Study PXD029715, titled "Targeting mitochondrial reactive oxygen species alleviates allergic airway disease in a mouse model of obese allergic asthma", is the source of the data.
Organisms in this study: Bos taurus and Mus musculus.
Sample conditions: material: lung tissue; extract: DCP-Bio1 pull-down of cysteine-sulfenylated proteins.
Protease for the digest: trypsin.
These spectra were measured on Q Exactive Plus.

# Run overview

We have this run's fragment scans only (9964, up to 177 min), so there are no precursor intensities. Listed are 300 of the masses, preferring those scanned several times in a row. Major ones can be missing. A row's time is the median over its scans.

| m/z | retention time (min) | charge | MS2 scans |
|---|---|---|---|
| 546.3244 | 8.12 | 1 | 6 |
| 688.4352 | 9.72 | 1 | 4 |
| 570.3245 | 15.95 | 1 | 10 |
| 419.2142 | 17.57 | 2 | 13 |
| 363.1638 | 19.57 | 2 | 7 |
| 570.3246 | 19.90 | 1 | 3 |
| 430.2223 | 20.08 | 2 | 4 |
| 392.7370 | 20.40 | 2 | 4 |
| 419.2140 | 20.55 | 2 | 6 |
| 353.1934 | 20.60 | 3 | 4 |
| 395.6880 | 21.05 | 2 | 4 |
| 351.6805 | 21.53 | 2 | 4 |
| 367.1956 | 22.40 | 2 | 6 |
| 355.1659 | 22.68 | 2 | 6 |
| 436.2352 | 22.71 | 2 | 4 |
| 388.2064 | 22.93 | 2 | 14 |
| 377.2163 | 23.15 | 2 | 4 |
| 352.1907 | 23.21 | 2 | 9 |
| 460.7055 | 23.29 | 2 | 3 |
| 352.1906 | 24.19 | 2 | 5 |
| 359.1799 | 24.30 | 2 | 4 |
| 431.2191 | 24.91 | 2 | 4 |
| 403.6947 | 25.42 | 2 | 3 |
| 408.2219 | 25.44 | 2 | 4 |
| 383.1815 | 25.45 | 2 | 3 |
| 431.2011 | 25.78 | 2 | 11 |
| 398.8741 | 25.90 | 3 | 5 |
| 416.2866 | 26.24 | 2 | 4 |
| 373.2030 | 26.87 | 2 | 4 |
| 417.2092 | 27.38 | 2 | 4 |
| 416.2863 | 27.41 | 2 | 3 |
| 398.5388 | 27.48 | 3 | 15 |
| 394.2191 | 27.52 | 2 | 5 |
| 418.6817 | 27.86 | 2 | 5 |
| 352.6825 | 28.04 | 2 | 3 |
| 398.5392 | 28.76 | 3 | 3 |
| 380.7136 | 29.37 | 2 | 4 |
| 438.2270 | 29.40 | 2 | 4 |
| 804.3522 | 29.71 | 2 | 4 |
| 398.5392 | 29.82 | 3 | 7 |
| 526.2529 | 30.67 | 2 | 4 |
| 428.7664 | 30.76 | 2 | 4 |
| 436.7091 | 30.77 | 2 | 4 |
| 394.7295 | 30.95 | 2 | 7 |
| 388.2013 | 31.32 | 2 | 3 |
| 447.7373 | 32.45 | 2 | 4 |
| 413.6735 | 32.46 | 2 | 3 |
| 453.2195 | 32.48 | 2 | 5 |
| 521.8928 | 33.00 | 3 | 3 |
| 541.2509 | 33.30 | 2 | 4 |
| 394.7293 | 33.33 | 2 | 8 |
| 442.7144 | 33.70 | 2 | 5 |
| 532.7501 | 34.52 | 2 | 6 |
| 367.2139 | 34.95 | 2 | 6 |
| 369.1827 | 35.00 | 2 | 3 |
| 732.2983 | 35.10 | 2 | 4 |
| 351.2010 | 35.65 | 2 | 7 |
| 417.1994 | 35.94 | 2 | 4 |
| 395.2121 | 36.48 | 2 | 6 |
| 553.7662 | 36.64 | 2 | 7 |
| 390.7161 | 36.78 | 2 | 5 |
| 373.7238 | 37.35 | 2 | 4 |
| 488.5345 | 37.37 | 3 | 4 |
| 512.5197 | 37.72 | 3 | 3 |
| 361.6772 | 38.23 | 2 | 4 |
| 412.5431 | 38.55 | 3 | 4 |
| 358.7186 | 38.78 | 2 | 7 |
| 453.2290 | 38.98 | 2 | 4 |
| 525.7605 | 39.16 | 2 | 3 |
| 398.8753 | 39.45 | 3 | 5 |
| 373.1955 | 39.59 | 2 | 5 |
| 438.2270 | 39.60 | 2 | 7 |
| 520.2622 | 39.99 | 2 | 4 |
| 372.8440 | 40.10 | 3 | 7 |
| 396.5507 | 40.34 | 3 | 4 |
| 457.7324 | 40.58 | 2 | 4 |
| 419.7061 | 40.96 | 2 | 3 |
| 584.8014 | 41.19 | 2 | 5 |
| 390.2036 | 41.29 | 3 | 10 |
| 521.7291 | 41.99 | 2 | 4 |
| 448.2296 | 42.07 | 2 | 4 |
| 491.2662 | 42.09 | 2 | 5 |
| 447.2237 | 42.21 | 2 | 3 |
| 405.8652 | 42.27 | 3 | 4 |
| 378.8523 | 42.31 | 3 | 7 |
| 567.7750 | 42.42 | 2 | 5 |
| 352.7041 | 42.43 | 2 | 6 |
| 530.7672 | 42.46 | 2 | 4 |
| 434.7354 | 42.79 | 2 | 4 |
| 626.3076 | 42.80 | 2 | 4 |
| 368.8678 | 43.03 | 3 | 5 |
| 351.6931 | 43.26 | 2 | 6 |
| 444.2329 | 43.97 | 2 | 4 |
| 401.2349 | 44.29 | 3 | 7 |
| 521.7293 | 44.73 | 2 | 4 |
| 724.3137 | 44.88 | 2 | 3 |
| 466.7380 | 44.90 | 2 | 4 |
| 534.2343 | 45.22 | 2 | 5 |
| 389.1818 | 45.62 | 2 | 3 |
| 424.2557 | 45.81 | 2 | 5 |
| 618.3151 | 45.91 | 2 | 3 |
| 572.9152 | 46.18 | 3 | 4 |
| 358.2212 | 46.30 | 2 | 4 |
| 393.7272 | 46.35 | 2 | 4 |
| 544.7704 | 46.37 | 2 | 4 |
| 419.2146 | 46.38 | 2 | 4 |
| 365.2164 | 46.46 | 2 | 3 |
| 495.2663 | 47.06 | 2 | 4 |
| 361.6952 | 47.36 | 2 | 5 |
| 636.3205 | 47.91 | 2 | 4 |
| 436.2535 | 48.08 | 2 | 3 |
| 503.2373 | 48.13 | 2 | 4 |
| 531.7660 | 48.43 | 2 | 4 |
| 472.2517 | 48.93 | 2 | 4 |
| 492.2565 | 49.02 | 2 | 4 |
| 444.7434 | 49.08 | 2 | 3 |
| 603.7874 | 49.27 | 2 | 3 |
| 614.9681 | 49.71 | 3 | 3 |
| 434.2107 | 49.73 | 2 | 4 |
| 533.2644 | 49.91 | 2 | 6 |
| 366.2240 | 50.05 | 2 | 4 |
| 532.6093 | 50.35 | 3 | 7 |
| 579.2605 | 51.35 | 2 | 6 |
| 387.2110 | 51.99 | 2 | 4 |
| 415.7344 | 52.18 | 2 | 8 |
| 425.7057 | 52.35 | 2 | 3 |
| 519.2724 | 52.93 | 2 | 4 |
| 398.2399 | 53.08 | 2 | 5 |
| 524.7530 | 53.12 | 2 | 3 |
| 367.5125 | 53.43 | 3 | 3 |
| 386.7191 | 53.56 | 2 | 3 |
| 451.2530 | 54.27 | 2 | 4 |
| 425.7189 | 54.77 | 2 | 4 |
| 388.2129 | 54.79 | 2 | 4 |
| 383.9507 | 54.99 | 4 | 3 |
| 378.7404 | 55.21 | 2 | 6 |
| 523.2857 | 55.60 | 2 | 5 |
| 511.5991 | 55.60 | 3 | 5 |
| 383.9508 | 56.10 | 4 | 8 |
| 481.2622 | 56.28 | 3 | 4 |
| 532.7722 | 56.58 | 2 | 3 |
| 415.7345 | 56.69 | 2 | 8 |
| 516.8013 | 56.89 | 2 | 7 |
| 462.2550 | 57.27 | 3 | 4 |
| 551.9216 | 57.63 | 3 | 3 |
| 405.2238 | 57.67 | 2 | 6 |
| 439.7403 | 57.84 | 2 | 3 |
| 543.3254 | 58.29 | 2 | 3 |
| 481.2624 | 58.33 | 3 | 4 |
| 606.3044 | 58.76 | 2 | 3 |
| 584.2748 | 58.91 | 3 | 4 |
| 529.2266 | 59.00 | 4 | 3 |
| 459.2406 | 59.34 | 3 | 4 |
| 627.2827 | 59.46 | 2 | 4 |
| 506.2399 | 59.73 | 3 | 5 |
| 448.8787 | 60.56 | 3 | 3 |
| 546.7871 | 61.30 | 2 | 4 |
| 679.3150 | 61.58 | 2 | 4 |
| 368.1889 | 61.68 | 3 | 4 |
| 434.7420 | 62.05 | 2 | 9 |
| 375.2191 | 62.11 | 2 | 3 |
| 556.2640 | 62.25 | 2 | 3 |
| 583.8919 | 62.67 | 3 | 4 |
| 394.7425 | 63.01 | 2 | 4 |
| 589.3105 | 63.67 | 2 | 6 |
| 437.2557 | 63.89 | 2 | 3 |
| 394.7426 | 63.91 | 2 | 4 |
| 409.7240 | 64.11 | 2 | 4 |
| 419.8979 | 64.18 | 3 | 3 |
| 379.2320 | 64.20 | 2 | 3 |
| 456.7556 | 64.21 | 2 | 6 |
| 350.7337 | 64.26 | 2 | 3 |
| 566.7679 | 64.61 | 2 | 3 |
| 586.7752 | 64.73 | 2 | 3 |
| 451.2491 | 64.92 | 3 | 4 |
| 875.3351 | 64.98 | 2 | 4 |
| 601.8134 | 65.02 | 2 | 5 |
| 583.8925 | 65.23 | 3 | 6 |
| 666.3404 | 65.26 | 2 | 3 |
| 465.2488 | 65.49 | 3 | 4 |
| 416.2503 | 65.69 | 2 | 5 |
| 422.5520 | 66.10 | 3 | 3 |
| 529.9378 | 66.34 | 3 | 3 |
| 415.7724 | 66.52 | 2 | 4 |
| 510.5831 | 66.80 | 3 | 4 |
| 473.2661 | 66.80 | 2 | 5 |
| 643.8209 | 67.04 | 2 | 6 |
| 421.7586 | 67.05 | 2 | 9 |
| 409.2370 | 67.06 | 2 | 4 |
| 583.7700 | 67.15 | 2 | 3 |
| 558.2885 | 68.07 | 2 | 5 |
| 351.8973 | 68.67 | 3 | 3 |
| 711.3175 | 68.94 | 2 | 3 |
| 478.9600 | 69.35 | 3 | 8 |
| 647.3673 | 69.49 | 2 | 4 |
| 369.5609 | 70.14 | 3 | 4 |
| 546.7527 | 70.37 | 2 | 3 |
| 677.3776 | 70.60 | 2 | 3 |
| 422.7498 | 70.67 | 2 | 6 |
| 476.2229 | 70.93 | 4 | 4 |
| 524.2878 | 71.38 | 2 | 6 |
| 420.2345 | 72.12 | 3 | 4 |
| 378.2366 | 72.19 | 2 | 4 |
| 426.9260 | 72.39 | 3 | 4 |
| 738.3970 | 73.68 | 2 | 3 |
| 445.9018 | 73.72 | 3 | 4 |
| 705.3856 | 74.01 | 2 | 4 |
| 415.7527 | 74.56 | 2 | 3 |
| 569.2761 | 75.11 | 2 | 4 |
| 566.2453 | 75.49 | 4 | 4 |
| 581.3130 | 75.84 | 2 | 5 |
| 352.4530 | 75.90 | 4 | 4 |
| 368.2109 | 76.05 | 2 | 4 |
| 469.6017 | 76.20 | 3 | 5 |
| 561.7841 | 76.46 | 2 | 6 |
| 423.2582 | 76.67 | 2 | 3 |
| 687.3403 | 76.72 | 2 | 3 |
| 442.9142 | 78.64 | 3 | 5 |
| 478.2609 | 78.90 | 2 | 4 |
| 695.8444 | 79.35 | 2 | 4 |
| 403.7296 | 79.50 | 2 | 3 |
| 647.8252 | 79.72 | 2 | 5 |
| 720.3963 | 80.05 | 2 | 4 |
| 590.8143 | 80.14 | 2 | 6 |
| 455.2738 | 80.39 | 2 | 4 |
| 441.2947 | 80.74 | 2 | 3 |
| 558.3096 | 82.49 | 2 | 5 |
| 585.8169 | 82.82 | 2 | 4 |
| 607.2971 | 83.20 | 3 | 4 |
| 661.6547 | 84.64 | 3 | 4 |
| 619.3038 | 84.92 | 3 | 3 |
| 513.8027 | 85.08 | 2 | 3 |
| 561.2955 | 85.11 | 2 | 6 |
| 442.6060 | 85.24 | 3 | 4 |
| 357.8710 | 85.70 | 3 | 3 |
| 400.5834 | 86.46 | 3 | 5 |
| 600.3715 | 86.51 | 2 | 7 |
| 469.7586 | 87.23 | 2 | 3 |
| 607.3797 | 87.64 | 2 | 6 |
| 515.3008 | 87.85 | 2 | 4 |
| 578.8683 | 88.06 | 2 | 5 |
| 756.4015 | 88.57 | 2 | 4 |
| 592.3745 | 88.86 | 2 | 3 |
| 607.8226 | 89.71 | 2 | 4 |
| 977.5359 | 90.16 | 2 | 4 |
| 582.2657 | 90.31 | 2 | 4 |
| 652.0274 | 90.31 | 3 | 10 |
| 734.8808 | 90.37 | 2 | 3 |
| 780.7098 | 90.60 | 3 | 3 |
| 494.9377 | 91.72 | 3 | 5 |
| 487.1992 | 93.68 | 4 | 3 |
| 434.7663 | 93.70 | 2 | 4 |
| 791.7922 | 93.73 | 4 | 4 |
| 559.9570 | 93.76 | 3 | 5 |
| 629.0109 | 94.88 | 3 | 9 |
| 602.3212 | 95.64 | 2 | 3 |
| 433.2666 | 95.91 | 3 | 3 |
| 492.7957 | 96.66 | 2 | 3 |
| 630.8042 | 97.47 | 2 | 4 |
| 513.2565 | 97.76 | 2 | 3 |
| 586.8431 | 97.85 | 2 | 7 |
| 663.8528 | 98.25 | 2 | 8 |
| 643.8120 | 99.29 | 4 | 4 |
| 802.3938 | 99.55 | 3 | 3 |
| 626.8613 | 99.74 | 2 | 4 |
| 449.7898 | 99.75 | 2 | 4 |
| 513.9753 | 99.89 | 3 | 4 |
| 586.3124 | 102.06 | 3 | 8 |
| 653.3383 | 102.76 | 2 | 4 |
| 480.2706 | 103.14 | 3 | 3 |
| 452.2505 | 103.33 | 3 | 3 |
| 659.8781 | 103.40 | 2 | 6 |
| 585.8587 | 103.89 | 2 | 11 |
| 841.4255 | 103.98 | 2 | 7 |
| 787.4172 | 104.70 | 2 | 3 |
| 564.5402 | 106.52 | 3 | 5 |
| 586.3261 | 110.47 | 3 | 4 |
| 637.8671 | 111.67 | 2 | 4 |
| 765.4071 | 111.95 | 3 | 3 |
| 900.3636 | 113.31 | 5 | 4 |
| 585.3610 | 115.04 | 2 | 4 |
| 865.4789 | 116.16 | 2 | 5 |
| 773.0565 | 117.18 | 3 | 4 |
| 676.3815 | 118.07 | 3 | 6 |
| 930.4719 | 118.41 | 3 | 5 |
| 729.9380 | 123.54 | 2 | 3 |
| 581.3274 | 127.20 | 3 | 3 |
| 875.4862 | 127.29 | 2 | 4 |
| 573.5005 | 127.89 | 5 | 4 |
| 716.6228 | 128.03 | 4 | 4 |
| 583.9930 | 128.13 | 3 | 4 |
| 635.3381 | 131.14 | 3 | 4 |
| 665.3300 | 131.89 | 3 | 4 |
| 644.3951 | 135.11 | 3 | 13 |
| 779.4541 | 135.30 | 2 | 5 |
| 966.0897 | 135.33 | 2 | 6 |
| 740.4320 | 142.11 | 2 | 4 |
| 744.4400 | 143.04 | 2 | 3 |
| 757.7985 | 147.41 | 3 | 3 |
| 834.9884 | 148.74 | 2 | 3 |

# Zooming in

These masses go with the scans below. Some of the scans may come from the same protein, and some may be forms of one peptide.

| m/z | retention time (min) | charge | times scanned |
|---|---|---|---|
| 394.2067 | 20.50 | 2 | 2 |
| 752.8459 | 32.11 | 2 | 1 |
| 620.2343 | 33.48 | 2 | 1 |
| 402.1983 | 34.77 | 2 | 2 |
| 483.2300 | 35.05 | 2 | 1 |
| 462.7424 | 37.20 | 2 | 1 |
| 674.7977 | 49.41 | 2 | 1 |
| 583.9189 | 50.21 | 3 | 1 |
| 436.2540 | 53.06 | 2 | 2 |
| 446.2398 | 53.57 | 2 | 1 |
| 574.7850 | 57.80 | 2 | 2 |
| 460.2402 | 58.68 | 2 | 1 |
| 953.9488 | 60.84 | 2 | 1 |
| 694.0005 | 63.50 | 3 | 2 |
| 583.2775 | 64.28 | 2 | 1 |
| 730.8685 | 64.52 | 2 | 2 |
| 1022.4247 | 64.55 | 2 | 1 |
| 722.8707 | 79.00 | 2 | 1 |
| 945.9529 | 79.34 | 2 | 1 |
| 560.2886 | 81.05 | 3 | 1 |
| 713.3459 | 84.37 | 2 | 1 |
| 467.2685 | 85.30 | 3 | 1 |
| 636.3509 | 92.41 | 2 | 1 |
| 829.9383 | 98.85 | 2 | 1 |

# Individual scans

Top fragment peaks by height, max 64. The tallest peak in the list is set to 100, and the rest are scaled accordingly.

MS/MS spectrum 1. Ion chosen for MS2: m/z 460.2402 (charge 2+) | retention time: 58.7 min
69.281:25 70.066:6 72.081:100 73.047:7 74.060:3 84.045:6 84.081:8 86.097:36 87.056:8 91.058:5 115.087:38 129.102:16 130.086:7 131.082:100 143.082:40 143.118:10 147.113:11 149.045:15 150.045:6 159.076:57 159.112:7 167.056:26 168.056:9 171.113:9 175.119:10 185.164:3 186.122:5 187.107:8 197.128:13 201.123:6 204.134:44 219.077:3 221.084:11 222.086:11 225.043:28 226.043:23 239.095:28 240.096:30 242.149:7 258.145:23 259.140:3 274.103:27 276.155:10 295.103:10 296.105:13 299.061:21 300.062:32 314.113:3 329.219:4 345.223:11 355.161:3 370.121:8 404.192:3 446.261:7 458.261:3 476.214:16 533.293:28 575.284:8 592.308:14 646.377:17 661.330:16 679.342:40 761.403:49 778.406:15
Annotated peaks:
131.08: a2
159.08: b2
761.40: y7
86.10: imm(L/I)
533.29: y5
274.10: b3
258.15: y2-H2O
646.38: y6
129.10: y1-H2O
147.11: y1
276.16: y2
84.08: imm(K-NH3)
446.26: y4
130.09: y1-NH3
84.05: imm(E-H2O)
First choice: SADLSGLEK (0.99)
Protein: Laminin subunit beta-3 (Lamb3, Q61087)

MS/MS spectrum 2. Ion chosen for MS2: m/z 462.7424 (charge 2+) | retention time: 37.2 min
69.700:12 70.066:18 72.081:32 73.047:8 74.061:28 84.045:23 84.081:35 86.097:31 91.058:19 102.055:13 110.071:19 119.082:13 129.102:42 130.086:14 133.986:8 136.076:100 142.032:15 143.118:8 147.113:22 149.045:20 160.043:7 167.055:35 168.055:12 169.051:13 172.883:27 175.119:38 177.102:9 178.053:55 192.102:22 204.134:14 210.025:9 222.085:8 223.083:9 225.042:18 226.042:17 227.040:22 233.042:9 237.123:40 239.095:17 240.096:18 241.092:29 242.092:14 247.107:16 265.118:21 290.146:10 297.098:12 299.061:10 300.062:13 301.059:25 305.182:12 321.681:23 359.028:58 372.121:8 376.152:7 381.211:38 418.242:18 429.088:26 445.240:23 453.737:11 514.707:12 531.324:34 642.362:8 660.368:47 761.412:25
Annotated peaks:
136.08: imm(Y)
660.37: y5
237.12: a2
175.12: y1
381.21: y6 2+
84.08: imm(K-NH3)
531.32: y4
86.10: imm(L/I)
74.06: imm(T)
761.41: y6
321.68: y5-H2O 2+
84.05: imm(E-H2O)
265.12: b2
418.24: y3
247.11: b2-H2O
102.06: imm(E)
453.74: precursor-H2O 2+
290.15: y2
642.36: y5-H2O
376.15: b3-H2O
First choice: YTELKDR (0.99)
Protein: Laminin subunit beta-3 (Lamb3, Q61087)

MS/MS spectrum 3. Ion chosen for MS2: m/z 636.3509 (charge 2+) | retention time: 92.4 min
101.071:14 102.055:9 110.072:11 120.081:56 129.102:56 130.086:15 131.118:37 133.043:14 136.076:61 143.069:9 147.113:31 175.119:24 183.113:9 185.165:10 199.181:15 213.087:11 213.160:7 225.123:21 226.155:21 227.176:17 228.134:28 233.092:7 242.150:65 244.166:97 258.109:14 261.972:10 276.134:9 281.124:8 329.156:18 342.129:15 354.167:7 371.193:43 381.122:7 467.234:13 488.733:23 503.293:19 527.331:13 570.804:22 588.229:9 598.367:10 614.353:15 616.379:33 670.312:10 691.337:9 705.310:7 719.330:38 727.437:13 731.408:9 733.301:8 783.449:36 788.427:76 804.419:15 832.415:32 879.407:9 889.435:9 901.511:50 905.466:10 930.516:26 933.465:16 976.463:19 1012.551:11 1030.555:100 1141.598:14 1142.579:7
Annotated peaks:
1030.56: y9
788.43: y7
242.15: b2
901.51: y8
371.19: b3
616.38: y5
175.12: y1
570.80: y10-H2O 2+
225.12: b2-NH3
503.29: y4
101.07: imm(Q)
1012.55: y9-H2O
598.37: y5-H2O
102.06: imm(E)
731.41: y6
354.17: b3-NH3
First choice: IQELGDITNLR (0.99)
Protein: Laminin subunit beta-3 (Lamb3, Q61087)

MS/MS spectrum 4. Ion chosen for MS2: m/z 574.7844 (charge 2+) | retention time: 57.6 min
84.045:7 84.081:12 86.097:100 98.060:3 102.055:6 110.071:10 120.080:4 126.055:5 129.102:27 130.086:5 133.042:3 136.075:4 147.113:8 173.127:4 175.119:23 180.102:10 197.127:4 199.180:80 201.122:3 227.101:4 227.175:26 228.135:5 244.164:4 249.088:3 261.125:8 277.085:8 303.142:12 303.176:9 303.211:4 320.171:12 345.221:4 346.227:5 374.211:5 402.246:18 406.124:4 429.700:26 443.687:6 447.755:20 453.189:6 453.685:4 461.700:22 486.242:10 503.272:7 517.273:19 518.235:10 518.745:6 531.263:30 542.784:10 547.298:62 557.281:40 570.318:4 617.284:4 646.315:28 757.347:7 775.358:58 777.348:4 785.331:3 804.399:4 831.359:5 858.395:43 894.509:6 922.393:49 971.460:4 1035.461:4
Annotated peaks:
86.10: imm(L/I)
199.18: a2
775.36: y6
922.39: y7
858.40: y7-CH4SO
646.32: y5
429.70: y7-CH4SO 2+
227.18: b2
175.12: y1
461.70: y7 2+
517.27: y4
402.25: y3
542.78: precursor-CH4SO 2+
303.18: y2
261.13: int LM(+15.99)
277.09: int M(+15.99)E
757.35: y6-H2O
84.05: imm(E-H2O)
453.19: y7-NH3 2+
102.06: imm(E)
228.14: int VQ
374.21: b3
406.12: int M(+15.99)EE
249.09: int M(+15.99)E-CO
First choice: LLM(+15.99)EEDVQR (0.99)
Protein: Laminin subunit beta-3 (Lamb3, Q61087)

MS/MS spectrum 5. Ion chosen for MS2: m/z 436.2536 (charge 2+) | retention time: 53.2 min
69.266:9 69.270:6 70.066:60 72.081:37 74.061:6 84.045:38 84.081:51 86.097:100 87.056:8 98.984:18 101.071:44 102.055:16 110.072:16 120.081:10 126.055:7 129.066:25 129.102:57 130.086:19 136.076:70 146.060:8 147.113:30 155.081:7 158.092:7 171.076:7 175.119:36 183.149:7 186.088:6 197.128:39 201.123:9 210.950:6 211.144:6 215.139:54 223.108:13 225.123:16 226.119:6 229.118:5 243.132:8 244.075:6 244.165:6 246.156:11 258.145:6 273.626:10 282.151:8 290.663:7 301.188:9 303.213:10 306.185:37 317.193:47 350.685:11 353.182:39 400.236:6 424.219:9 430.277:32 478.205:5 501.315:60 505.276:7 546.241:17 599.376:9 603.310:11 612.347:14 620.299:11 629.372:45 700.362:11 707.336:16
Annotated peaks:
86.10: imm(L/I)
501.32: y5
215.14: a2
317.19: y3
629.37: y6
101.07: imm(Q)
353.18: b3-H2O
84.05: imm(E-H2O)
175.12: y1
430.28: y4
102.06: a1
225.12: b2-H2O
612.35: y6-NH3
246.16: y2
424.22: b4-H2O
243.13: b2
158.09: y1-NH3
First choice: EIQAIAAR (0.99)
Protein: Laminin subunit beta-3 (Lamb3, Q61087)

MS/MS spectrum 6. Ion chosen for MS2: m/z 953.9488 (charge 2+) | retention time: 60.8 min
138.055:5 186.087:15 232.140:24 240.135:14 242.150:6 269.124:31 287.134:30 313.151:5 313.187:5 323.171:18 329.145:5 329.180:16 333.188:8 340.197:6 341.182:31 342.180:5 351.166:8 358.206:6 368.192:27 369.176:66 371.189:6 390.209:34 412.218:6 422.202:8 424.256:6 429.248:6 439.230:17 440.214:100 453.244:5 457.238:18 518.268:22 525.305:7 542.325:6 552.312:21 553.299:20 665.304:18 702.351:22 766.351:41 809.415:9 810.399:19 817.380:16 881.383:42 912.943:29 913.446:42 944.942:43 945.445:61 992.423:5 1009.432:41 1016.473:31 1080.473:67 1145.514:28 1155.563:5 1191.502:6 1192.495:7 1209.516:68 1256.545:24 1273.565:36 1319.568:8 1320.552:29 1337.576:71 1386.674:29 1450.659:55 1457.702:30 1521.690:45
Annotated peaks:
440.21: b5-NH3
1337.58: y12
1209.52: y11
1080.47: y10
369.18: b4-NH3
945.45: precursor-NH3 2+
1450.66: y13
1521.69: y14
944.94: precursor-H2O 2+
881.38: y8
766.35: y7
1009.43: y9
390.21: y4
269.12: b3-H2O
1016.47: y10-CH4SO
1457.70: y14-CH4SO
287.13: b3
1320.55: y12-NH3
1145.51: y11-CH4SO
368.19: b4-H2O
232.14: y2
702.35: y7-CH4SO
518.27: y5
552.31: b6-H2O
553.30: b6-NH3
810.40: b8-NH3
665.30: y6
457.24: b5
439.23: b5-H2O
329.18: int GTVA
817.38: y8-CH4SO
186.09: b2
809.42: b8-H2O
1319.57: y12-H2O
333.19: y3
1192.50: y11-NH3
242.15: int LQ
429.25: a5
1191.50: y11-H2O
313.19: int ALQ
329.15: int QEA
First choice: QGTVALQEAQDTM(+15.99)QGTGR (0.99)
Protein: Laminin subunit beta-3 (Lamb3, Q61087)

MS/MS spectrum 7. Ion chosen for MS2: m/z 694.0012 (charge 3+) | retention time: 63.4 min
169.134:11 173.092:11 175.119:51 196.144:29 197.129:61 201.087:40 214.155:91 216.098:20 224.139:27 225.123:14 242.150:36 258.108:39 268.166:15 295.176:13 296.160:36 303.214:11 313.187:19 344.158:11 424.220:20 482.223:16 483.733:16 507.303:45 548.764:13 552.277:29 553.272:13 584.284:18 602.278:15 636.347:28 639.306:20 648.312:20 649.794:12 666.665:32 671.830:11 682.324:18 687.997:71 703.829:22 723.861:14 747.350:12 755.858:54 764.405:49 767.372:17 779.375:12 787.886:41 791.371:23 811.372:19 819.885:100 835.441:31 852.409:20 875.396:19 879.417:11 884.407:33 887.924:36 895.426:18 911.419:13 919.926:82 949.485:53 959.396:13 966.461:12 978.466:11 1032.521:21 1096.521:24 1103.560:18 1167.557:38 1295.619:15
Annotated peaks:
819.89: y15 2+
214.16: a2
919.93: y17 2+
688.00: precursor-H2O 3+
755.86: y13 2+
949.49: y8
175.12: y1
764.41: y6
507.30: y4
787.89: y15-CH4SO 2+
201.09: int AE
258.11: int QE
1167.56: y10
242.15: b2
296.16: b3-NH3
887.92: y17-CH4SO 2+
884.41: y16 2+
835.44: y7
552.28: b6-H2O
636.35: y5
224.14: b2-H2O
1096.52: y9
791.37: y14 2+
703.83: y12-NH3 2+
1032.52: y9-CH4SO
216.10: int SQ
852.41: y16-CH4SO 2+
424.22: b4-H2O
639.31: b7-H2O
648.31: y11 2+
811.37: y15-NH3 2+
313.19: b3
875.40: y16-H2O 2+
895.43: b9-H2O
584.28: y10 2+
1103.56: y10-CH4SO
767.37: b8-H2O
482.22: b5-NH3
1295.62: y11
723.86: y13-CH4SO 2+
225.12: b2-NH3
911.42: y17-NH3 2+
548.76: y9 2+
295.18: b3-H2O
966.46: b10-H2O
747.35: y13-NH3 2+
303.21: y2
344.16: int SQQ
173.09: int AE-CO
First choice: QLAEGASQQAM(+15.99)NAQEGFKR (0.99)
Protein: Laminin subunit beta-3 (Lamb3, Q61087)

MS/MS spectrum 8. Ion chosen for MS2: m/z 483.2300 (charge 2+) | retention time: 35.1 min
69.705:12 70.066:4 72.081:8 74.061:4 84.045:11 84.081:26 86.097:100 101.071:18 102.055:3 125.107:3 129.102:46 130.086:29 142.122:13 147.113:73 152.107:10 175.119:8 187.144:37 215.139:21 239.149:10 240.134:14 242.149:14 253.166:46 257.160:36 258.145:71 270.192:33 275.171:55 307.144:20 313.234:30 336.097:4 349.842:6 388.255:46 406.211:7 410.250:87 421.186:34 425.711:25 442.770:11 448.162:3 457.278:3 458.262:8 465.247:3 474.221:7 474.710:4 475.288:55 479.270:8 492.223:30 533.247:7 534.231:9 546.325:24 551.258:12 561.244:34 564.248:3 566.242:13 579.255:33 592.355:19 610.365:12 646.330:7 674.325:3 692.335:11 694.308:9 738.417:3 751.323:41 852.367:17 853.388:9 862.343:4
Annotated peaks:
86.10: imm(L/I)
147.11: y1
129.10: y1-H2O
751.32: y6
187.14: a2
130.09: y1-NH3
84.08: imm(K-NH3)
215.14: b2
307.14: y2
101.07: imm(Q)
852.37: y7
566.24: y4
84.05: imm(Q-NH3)
694.31: y5
72.08: imm(V)
406.21: y3
474.22: precursor-H2O 2+
74.06: imm(T)
First choice: LTGQC(+57.02)VC(+57.02)K (0.99)
Protein: Laminin subunit beta-3 (Lamb3, Q61087)

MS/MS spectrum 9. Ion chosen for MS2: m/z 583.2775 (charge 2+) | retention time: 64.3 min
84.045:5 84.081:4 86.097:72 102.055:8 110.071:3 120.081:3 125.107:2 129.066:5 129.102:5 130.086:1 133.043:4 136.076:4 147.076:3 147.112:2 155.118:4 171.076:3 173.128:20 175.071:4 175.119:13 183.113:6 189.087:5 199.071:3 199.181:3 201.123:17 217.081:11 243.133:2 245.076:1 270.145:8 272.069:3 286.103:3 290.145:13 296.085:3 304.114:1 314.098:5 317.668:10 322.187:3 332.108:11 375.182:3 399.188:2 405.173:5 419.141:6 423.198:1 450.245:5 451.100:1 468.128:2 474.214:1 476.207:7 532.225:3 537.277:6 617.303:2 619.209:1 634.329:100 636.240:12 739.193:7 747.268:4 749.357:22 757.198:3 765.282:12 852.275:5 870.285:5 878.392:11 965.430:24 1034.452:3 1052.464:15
Annotated peaks:
634.33: y6
86.10: imm(L/I)
965.43: y9
749.36: y7
173.13: a2
201.12: b2
1052.46: y10
175.12: y1
878.39: y8
332.11: int SED
217.08: int SE
317.67: y6 2+
102.06: imm(E)
270.15: b3-H2O
183.11: b2-H2O
537.28: y5
419.14: int SSED
84.05: imm(E-H2O)
129.07: int GA
450.25: y4
189.09: int SE-CO
314.10: int SED-H2O
175.07: int SS
120.08: imm(F)
286.10: int SSE-H2O
147.08: int SS-CO
199.07: int SE-H2O
375.18: y7 2+
532.23: b5
1034.45: y10-H2O
322.19: y2
617.30: y6-NH3
399.19: b4-H2O
474.21: y9-H2O 2+
245.08: int ED
304.11: int SSE
First choice: LSSEDPSGAFR (0.99)
Protein: Laminin subunit beta-3 (Lamb3, Q61087)
Likely interfering peptide: EC(+57.02)C(+57.02)HGDLLEC(+57.02)ADDR (3+), giving y2 290.15, y3 405.17, y4 476.21, y5 636.24, y6 765.28

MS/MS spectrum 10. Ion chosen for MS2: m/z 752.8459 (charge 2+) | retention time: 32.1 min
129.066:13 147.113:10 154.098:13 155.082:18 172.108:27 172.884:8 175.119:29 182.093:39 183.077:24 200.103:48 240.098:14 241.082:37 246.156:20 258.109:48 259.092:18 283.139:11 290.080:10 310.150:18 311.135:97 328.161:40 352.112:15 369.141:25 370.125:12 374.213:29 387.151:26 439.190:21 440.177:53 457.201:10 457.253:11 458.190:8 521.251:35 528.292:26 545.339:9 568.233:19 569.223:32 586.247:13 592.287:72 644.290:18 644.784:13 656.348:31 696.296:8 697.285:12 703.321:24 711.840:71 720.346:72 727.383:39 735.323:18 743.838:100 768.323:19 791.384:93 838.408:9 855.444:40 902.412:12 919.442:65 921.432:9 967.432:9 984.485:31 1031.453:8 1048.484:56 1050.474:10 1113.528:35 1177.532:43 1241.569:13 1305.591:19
Annotated peaks:
743.84: precursor-H2O 2+
311.14: b3-NH3
791.38: y7
592.29: y5
720.35: y6
919.44: y8
1048.48: y9
440.18: b4-NH3
258.11: int QE
200.10: b2
1177.53: y10
855.44: y8-CH4SO
328.16: b3
182.09: b2-H2O
727.38: y7-CH4SO
241.08: int EE-H2O
1113.53: y10-CH4SO
521.25: y4
569.22: b5-NH3
984.49: y9-CH4SO
656.35: y6-CH4SO
175.12: y1
374.21: y3
172.11: a2
528.29: y5-CH4SO
387.15: int QEE
369.14: int QEE-H2O
183.08: b2-NH3
703.32: y6-NH3
439.19: b4-H2O
246.16: y2
1305.59: y11
568.23: b5-H2O
768.32: b7-NH3
644.29: y11-H2O 2+
310.15: b3-H2O
259.09: int EE
240.10: int QE-H2O
644.78: y11-NH3 2+
586.25: b5
902.41: y8-NH3
697.29: b6-NH3
457.25: y4-CH4SO
457.20: b4
696.30: b6-H2O
1031.45: y9-NH3
458.19: int AQEE
First choice: QAQEEQAQAM(+15.99)QAR (0.99)
Protein: Laminin subunit beta-3 (Lamb3, Q61087)

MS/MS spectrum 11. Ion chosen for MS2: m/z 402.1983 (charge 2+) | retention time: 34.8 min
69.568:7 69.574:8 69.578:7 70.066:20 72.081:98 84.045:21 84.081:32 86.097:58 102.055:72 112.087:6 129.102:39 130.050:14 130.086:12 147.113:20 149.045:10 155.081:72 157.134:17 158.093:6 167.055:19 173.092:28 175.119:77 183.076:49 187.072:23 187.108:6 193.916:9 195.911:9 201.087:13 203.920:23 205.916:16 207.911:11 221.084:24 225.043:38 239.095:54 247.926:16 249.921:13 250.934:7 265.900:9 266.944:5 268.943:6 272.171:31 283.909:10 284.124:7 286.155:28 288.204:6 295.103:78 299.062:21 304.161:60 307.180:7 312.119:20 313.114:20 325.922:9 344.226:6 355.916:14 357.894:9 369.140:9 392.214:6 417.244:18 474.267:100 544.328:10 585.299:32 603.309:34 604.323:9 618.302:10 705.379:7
Annotated peaks:
474.27: y4
175.12: y1
102.06: a1
304.16: y2
86.10: imm(L/I)
183.08: b2-H2O
603.31: y5
585.30: y5-H2O
173.09: a2
84.05: imm(E-H2O)
312.12: b3-H2O
417.24: y3
201.09: b2
369.14: b4-H2O
112.09: imm(R-NH3)
158.09: y1-NH3
First choice: EAEGLER (0.98)
Protein: Laminin subunit beta-3 (Lamb3, Q61087)

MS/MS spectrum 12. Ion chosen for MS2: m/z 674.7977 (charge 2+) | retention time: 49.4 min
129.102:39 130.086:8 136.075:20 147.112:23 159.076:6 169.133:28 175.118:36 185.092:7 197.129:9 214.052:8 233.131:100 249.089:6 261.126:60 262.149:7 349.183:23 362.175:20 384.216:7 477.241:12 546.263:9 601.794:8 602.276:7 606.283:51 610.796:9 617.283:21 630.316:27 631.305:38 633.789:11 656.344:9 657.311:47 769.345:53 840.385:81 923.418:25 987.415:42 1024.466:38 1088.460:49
Annotated peaks:
233.13: a2
840.39: y7
261.13: b2
769.35: y6
606.28: y5
1088.46: y9
987.42: y8
1024.47: y9-CH4SO
175.12: y1
923.42: y8-CH4SO
349.18: y3
362.18: b3
136.08: imm(Y)
477.24: y4
197.13: b2-CH4SO
262.15: y2
249.09: int TM(+15.99)
First choice: M(+15.99)LTM(+15.99)AYEQSSR (0.99)
Protein: Laminin subunit beta-3 (Lamb3, Q61087)

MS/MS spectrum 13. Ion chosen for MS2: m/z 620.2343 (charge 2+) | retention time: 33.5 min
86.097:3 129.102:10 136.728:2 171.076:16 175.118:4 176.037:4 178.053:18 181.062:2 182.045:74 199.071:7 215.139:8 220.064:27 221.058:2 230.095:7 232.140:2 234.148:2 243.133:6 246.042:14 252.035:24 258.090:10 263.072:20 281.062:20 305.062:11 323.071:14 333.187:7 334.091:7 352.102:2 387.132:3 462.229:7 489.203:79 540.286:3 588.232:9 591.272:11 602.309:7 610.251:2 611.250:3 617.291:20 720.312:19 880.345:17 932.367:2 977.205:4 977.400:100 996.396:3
Annotated peaks:
977.40: y8
489.20: y8 2+
263.07: b2
720.31: y6
880.35: y7
591.27: y5
258.09: int PC(+57.02)
588.23: precursor-CH4SO 2+
199.07: b2-CH4SO
230.10: int PC(+57.02)-CO
462.23: y4
333.19: y3
175.12: y1
387.13: int PC(+57.02)E
232.14: y2
First choice: DM(+15.99)PC(+57.02)EEETGR (0.99)
Protein: Laminin subunit beta-3 (Lamb3, Q61087)

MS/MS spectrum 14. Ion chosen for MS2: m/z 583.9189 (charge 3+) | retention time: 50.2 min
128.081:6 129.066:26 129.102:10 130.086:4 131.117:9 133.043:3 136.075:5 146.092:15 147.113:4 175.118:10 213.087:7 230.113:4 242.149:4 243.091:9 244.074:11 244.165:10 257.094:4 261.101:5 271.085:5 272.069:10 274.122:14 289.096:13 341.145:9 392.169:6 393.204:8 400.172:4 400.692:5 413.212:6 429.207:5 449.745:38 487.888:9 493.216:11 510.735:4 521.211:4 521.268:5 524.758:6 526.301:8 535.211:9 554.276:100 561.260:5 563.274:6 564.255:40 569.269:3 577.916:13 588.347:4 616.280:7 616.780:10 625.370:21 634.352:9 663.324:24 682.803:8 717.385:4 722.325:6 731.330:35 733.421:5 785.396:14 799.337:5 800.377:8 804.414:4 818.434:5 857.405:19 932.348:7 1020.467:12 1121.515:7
Annotated peaks:
564.26: y5
731.33: y13 2+
663.32: y6
857.41: y8
274.12: y5-NH3 2+
577.92: precursor-H2O 3+
289.10: b2
1020.47: y9
493.22: y4
616.78: y11-NH3 2+
272.07: b2-NH3
175.12: y1
535.21: b9-H2O 2+
487.89: y13 3+
341.15: int PDQ
682.80: y12 2+
800.38: y7
213.09: int PD
1121.52: y10
932.35: b8-H2O
616.28: y11-H2O 2+
722.33: y13-H2O 2+
392.17: y3
136.08: imm(Y)
429.21: y8 2+
561.26: y10 2+
261.10: a2
271.09: b2-H2O
400.69: y7 2+
510.74: y9 2+
230.11: int QT
133.04: imm(C(cam))
First choice: QC(+57.02)PDQTYGHVATGC(+57.02)R (0.99)
Protein: Laminin subunit beta-3 (Lamb3, Q61087)

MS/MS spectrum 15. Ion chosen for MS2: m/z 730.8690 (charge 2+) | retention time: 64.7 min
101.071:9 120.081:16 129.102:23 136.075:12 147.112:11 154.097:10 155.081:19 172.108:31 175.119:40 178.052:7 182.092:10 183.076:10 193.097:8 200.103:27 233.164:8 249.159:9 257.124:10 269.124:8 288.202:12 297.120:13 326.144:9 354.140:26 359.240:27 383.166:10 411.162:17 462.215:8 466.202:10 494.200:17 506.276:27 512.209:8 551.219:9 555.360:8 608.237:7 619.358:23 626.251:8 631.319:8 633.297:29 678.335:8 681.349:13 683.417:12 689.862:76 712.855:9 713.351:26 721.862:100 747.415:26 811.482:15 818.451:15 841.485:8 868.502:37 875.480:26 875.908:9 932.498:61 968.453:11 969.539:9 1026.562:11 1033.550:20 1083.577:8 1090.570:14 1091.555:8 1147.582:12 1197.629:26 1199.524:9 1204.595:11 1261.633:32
Annotated peaks:
721.86: precursor-H2O 2+
932.50: y9
175.12: y1
868.50: y9-CH4SO
1261.63: y14
172.11: a2
200.10: b2
506.28: y4
359.24: y3
354.14: b5-NH3
1197.63: y14-CH4SO
875.48: y8
747.42: y6
619.36: y5
1033.55: y10
411.16: b6-NH3
811.48: y8-CH4SO
818.45: y7
1090.57: y11
297.12: b4-NH3
288.20: y2
683.42: y6-CH4SO
1147.58: y12
1026.56: y11-CH4SO
1204.60: y13
182.09: b2-H2O
183.08: b2-NH3
257.12: b3
101.07: a1
512.21: b7-NH3
626.25: b9-NH3
631.32: y14 2+
555.36: y5-CH4SO
First choice: QAGGGGTGGAQLM(+15.99)ALR (0.99)
Protein: Laminin subunit beta-3 (Lamb3, Q61087)

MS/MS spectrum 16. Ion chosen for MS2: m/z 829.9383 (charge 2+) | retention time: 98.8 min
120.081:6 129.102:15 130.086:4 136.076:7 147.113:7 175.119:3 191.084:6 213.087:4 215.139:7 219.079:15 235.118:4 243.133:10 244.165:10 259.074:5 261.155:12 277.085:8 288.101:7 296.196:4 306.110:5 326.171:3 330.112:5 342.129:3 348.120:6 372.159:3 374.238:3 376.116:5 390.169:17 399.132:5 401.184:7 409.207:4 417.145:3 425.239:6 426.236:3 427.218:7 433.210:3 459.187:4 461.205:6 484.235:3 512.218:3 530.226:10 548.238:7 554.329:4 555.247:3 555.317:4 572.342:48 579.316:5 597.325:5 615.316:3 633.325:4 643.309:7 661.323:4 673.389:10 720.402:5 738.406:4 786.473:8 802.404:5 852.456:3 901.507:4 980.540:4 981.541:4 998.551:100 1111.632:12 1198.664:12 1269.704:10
Annotated peaks:
998.55: y9
572.34: y5
390.17: b3
219.08: int M(+15.99)A
129.10: y1-H2O
1111.63: y10
261.16: y2
1198.66: y11
243.13: b2
1269.70: y12
673.39: y6
530.23: b5-H2O
786.47: y7
277.09: int EM(+15.99)
147.11: y1
643.31: b6-H2O
427.22: int PDLT
215.14: a2
288.10: int M(+15.99)AS-H2O
548.24: b5
191.08: int M(+15.99)A-CO
348.12: int EM(+15.99)A
461.21: b4
597.33: b6-CH4SO
330.11: int EM(+15.99)A-H2O
259.07: int EM(+15.99)-H2O
306.11: int M(+15.99)AS
213.09: int PD
901.51: y8
130.09: y1-NH3
633.33: a6
981.54: y9-H2O M+1
980.54: y9-H2O
554.33: y5-H2O
555.32: y5-NH3
661.32: b6
374.24: y3
426.24: int PTIN
326.17: b3-CH4SO
372.16: b3-H2O
433.21: a4
First choice: LEM(+15.99)ASLPDLTPTINK (0.99)
Protein: Laminin subunit beta-3 (Lamb3, Q61087)

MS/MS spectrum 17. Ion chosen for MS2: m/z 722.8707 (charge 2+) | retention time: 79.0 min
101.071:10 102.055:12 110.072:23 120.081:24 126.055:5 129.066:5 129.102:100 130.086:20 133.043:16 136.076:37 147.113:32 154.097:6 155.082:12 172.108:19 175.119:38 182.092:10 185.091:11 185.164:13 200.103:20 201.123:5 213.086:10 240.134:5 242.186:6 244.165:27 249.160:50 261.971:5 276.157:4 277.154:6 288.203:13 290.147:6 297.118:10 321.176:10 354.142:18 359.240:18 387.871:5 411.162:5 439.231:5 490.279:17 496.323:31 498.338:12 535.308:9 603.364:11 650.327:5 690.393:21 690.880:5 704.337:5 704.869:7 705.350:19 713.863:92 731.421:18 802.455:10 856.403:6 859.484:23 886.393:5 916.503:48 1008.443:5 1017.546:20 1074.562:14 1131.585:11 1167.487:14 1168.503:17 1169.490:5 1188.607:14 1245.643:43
Compared with scan 15, this peptide measures about 16.00 Da lighter. The peaks in common include scan 15's b2, y1, y2 and y3. Moved by the same mass: that scan's y4 to 490.28, y5 to 603.36, y6 to 731.42, y7 to 802.46, y8 to 859.48.
Annotated peaks:
713.86: precursor-H2O 2+
916.50: y9
1245.64: y14
175.12: y1
859.48: y8
200.10: b2
1017.55: y10
172.11: a2
731.42: y6
359.24: y3
354.14: b5-NH3
490.28: y4
1074.56: y11
1188.61: y13
288.20: y2
1131.59: y12
603.36: y5
101.07: a1
182.09: b2-H2O
297.12: b4-NH3
802.46: y7
411.16: b6-NH3
129.07: int AG
650.33: y15-NH3 2+
First choice: QAGGGGTGGAQLMALR (0.99)
Protein: Laminin subunit beta-3 (Lamb3, Q61087)

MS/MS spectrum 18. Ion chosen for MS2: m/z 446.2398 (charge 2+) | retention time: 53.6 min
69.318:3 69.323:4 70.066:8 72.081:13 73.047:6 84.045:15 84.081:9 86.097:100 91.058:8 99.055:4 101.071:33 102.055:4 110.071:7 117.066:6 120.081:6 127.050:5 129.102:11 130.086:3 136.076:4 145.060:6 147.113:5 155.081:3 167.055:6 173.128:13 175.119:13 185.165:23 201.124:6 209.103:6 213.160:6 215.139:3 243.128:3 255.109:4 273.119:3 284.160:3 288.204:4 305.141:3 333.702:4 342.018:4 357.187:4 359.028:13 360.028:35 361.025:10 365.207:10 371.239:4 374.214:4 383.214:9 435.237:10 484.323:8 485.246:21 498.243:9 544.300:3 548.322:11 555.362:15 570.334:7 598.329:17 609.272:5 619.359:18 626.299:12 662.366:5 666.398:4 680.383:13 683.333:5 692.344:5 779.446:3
Annotated peaks:
86.10: imm(L/I)
101.07: imm(Q)
619.36: y5
555.36: y5-CH4SO
84.05: imm(Q-NH3)
175.12: y1
548.32: y4
435.24: y3
484.32: y4-CH4SO
145.06: b2
117.07: a2
127.05: b2-H2O
371.24: y3-CH4SO
288.20: y2
374.21: y6 2+
255.11: b3-H2O
273.12: b3
First choice: GSQAIM(+15.99)LR (0.99)
Protein: Laminin subunit beta-3 (Lamb3, Q61087)
Likely interfering peptide: RAEQLLQDAHR (3+), giving b3 357.19, y3 383.21, b4 485.25, y4 498.24, b5 598.33, y5 626.30

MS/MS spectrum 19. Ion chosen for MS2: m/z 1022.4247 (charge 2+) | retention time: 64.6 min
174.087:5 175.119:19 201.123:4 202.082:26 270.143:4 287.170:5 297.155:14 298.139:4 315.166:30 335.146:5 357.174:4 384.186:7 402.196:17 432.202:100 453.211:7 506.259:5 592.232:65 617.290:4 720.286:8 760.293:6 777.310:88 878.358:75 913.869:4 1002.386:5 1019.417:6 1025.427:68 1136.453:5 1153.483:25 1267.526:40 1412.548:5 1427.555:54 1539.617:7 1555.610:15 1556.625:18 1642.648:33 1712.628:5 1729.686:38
Annotated peaks:
432.20: y3
777.31: b7
878.36: y7
1025.43: y8
592.23: y4
1427.56: y11
1267.53: b11
1729.69: y14
1642.65: y13
315.17: b3
202.08: b2
1153.48: y9
175.12: y1
1556.63: y12 M+1
402.20: b4
1555.61: y12
297.16: b3-H2O
720.29: y5
384.19: b4-H2O
1019.42: b9
760.29: b7-NH3
335.15: y2
174.09: a2
1136.45: y9-NH3
287.17: a3
1002.39: b9-NH3
298.14: b3-NH3
617.29: b6
201.12: int SL
First choice: NSLSSQC(+57.02)NQFTGQC(+57.02)PC(+57.02)R (0.99)
Protein: Laminin subunit beta-3 (Lamb3, Q61087)

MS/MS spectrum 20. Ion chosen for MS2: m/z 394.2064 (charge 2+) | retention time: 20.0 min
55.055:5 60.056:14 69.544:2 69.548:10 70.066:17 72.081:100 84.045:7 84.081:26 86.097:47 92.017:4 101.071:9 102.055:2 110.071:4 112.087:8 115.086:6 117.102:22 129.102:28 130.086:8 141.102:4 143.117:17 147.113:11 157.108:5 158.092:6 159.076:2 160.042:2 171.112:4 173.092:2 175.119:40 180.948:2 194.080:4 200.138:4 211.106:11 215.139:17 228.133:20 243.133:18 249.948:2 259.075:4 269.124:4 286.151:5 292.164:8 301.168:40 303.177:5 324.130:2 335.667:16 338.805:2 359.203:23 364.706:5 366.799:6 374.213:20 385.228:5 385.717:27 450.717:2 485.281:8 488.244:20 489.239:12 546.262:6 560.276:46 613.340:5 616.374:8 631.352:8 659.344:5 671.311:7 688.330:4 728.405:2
Annotated peaks:
72.08: imm(V)
560.28: y5
175.12: y1
374.21: y3
228.13: b2
335.67: y6-H2O 2+
489.24: y4
211.11: b2-NH3
101.07: imm(Q)
112.09: imm(R-NH3)
671.31: y6-NH3
84.05: imm(Q-NH3)
158.09: y1-NH3
303.18: y2
286.15: y2-NH3
157.11: y1-H2O
688.33: y6
200.14: a2
First choice: VQADAQR (0.99)
Protein: Laminin subunit beta-3 (Lamb3, Q61087)

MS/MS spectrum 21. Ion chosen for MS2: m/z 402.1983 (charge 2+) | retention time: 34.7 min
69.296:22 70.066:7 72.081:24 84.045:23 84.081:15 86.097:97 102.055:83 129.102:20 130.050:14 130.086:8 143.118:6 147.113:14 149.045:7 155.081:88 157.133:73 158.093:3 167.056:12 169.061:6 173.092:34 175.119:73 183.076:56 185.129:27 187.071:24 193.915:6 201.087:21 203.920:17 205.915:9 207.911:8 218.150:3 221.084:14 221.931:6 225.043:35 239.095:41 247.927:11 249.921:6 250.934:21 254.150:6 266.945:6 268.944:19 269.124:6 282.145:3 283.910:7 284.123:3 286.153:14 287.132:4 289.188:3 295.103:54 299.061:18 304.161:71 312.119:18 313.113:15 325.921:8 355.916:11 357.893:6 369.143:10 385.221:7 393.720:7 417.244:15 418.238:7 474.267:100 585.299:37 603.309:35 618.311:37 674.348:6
Same precursor as scan 11 and at about the same time. The peaks in common include that scan's b2, y1, y2, y3, y4 and y5.
Annotated peaks:
474.27: y4
86.10: imm(L/I)
102.06: a1
175.12: y1
304.16: y2
183.08: b2-H2O
585.30: y5-H2O
603.31: y5
173.09: a2
187.07: int EG
84.05: imm(E-H2O)
201.09: b2
312.12: b3-H2O
417.24: y3
286.15: y2-H2O
369.14: b4-H2O
169.06: int EG-H2O
674.35: y6
287.13: y2-NH3
158.09: y1-NH3
First choice: EAEGLER (0.99)
Protein: Laminin subunit beta-3 (Lamb3, Q61087)

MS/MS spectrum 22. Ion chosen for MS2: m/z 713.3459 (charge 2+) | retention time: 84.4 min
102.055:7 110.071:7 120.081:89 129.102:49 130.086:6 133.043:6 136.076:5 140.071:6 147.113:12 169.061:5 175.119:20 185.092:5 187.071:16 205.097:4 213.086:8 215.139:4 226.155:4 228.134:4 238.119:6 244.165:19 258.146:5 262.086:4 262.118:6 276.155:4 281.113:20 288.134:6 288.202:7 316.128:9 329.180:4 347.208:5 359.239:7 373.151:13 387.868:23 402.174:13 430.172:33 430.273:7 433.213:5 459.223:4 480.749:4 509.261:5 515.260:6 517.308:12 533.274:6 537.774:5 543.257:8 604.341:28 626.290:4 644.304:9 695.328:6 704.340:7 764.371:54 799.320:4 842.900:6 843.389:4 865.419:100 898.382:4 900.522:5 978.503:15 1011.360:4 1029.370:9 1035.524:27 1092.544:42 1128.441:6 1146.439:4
Annotated peaks:
865.42: y8
120.08: imm(F)
764.37: y7
1092.54: y11
430.17: b5-H2O
604.34: y6
1035.52: y10
175.12: y1
187.07: b2
978.50: y9
373.15: b4-H2O
517.31: y5
644.30: b7-H2O
316.13: b3-H2O
543.26: b6-H2O
288.20: y2
359.24: y3
704.34: precursor-H2O 2+
102.06: a1
430.27: y4
262.12: int GFG
133.04: imm(C(cam))
169.06: b2-H2O
433.21: y8 2+
537.77: y11-H2O 2+
509.26: y10-H2O 2+
228.13: int GGL
262.09: int TC(+57.02)
329.18: int GGLT
205.10: int GF
215.14: int LT
480.75: y9-H2O 2+
First choice: EGFGGLTC(+57.02)SSAAIR (0.99)
Protein: Laminin subunit beta-3 (Lamb3, Q61087)

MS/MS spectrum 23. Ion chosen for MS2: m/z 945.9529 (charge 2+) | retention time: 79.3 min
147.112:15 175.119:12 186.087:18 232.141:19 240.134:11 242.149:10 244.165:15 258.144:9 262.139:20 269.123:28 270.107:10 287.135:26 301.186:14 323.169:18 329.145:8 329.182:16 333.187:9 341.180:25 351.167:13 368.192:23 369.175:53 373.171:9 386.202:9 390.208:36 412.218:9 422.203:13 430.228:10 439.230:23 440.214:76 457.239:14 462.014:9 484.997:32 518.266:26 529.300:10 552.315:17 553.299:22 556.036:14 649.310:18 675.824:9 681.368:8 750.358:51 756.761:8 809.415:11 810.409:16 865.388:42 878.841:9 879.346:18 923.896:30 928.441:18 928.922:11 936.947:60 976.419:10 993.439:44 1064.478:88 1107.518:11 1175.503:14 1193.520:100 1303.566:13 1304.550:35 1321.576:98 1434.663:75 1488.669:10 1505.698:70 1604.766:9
Against scan 6, this peptide measures about 15.99 Da lighter. Recurring here: scan 6's b2, b3, b5, y2, y3, y4 and y5. Moved by the same mass: scan 6's y6 to 649.31, y7 to 750.36, y8 to 865.39, y9 to 993.44, y10 to 1064.48.
Annotated peaks:
1193.52: y11
1321.58: y12
1064.48: y10
440.21: b5-NH3
1434.66: y13
1505.70: y14
936.95: precursor-H2O 2+
369.18: b4-NH3
750.36: y7
993.44: y9
865.39: y8
390.21: y4
1304.55: y12-NH3
269.12: b3-H2O
287.14: b3
518.27: y5
368.19: b4-H2O
439.23: b5-H2O
553.30: b6-NH3
232.14: y2
649.31: y6
186.09: b2
552.32: b6-H2O
329.18: int GTVA
1175.50: y11-H2O
457.24: b5
1303.57: y12-H2O
175.12: y1
809.42: b8-H2O
240.13: int GTV-H2O
1488.67: y14-NH3
242.15: int LQ
270.11: b3-NH3
976.42: y9-NH3
258.14: int GTV
1604.77: y15
333.19: y3
386.20: b4
329.15: int QEA
First choice: QGTVALQEAQDTMQGTGR (0.99)
Protein: Laminin subunit beta-3 (Lamb3, Q61087)

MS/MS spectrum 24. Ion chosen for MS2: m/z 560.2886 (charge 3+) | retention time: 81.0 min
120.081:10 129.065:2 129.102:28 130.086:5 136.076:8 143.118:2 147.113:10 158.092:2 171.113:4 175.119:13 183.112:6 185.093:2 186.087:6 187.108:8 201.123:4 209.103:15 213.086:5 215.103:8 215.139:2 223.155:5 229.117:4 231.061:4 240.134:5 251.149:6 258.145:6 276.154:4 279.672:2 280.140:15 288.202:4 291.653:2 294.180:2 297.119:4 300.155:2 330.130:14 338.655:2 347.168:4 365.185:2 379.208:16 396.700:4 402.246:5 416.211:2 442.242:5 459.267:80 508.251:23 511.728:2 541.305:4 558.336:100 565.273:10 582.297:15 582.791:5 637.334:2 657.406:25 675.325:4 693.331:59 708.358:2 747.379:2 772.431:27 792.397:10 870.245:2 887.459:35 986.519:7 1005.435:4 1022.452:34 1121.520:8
Annotated peaks:
558.34: y5
459.27: y4
693.33: b7
887.46: y8
1022.45: b10
772.43: y7
657.41: y6
508.25: b5
379.21: b4
209.10: b2
280.14: b3
330.13: int VDD
175.12: y1
565.27: b6
792.40: b8
1121.52: b11
187.11: int VD-CO
215.10: int VD
986.52: y9
186.09: int GQ
402.25: y3
442.24: y4-NH3
231.06: int DD
541.31: y5-NH3
229.12: int VE
1005.44: b10-NH3
171.11: int AV
201.12: int VE-CO
396.70: b8 2+
347.17: b7 2+
675.33: b7-H2O
288.20: y2
338.66: b7-NH3 2+
279.67: y5 2+
158.09: y1-NH3
511.73: b10 2+
143.12: int AV-CO
300.16: int AVE
First choice: AHAVEGQVDDVVGNLR (0.99)
Protein: Laminin subunit beta-3 (Lamb3, Q61087)

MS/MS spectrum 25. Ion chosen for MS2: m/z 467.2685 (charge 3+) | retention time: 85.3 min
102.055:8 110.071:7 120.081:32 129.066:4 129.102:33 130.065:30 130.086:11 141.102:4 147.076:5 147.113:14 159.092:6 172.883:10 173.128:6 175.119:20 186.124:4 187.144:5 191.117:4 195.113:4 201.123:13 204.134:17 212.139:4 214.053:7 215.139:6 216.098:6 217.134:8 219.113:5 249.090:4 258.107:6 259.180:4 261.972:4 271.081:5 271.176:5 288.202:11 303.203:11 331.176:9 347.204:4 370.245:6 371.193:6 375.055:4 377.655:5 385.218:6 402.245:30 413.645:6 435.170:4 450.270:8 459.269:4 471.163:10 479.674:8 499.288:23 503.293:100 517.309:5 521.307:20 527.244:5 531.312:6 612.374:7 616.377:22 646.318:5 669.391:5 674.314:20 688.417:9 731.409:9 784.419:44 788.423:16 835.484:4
Compared with scan 3, this peptide measures about 128.10 Da heavier. The peaks in common include that scan's y1, y4, y5, y6 and y7. Shifted by that mass: that scan's b2 to 370.25 (b3 here), b3 to 499.29 (b4 here).
Annotated peaks:
503.29: y4
784.42: b7
402.25: y3
499.29: b4
616.38: y5
175.12: y1
788.42: y7
288.20: y2
731.41: y6
102.06: imm(E)
612.37: b5
258.11: int QE
370.25: b3
371.19: int IQE
215.14: int IT
385.22: y3-NH3
216.10: int TN
187.14: int IT-CO
669.39: b6
271.18: y2-NH3
First choice: KIQELGDITNLR (0.99)
Protein: Laminin subunit beta-3 (Lamb3, Q61087)

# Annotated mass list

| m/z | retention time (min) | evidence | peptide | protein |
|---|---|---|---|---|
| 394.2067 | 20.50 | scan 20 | VQADAQR | Lamb3 |
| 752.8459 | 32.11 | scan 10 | QAQEEQAQAM(+15.99)QAR | Lamb3 |
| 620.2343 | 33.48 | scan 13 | DM(+15.99)PC(+57.02)EEETGR | Lamb3 |
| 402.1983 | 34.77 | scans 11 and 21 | EAEGLER | Lamb3 |
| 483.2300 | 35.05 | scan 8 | LTGQC(+57.02)VC(+57.02)K | Lamb3 |
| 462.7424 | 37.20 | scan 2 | YTELKDR | Lamb3 |
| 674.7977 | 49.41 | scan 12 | M(+15.99)LTM(+15.99)AYEQSSR | Lamb3 |
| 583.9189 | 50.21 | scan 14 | QC(+57.02)PDQTYGHVATGC(+57.02)R | Lamb3 |
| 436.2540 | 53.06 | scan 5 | EIQAIAAR | Lamb3 |
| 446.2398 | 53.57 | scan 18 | GSQAIM(+15.99)LR | Lamb3 |
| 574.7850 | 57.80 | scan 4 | LLM(+15.99)EEDVQR | Lamb3 |
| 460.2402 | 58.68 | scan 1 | SADLSGLEK | Lamb3 |
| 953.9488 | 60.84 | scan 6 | QGTVALQEAQDTM(+15.99)QGTGR | Lamb3 |
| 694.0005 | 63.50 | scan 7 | QLAEGASQQAM(+15.99)NAQEGFKR | Lamb3 |
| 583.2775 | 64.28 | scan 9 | LSSEDPSGAFR | Lamb3 |
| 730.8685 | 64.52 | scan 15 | QAGGGGTGGAQLM(+15.99)ALR | Lamb3 |
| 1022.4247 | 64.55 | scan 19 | NSLSSQC(+57.02)NQFTGQC(+57.02)PC(+57.02)R | Lamb3 |
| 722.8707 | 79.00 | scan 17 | QAGGGGTGGAQLMALR | Lamb3 |
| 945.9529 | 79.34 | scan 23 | QGTVALQEAQDTMQGTGR | Lamb3 |
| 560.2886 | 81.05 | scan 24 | AHAVEGQVDDVVGNLR | Lamb3 |
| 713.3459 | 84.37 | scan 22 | EGFGGLTC(+57.02)SSAAIR | Lamb3 |
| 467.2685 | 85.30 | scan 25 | KIQELGDITNLR | Lamb3 |
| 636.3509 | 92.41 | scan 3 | IQELGDITNLR | Lamb3 |
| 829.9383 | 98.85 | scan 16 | LEM(+15.99)ASLPDLTPTINK | Lamb3 |

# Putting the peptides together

- Scans 1, 2, 3, 4, 5, 6, 7, 8, 9, 10, 11, 12, 13, 14, 15, 16, 17, 18, 19, 20, 21, 22, 23, 24 and 25: 22 peptides of Laminin subunit beta-3 (Lamb3, Q61087). These scans cover residues 207-218, 392-399, 438-447, 484-529, 703-724, 745-782, 859-865, 875-883, 930-937, 969-1002, 1045-1076, 1081-1087 and 1132-1148 of its 1168 residues.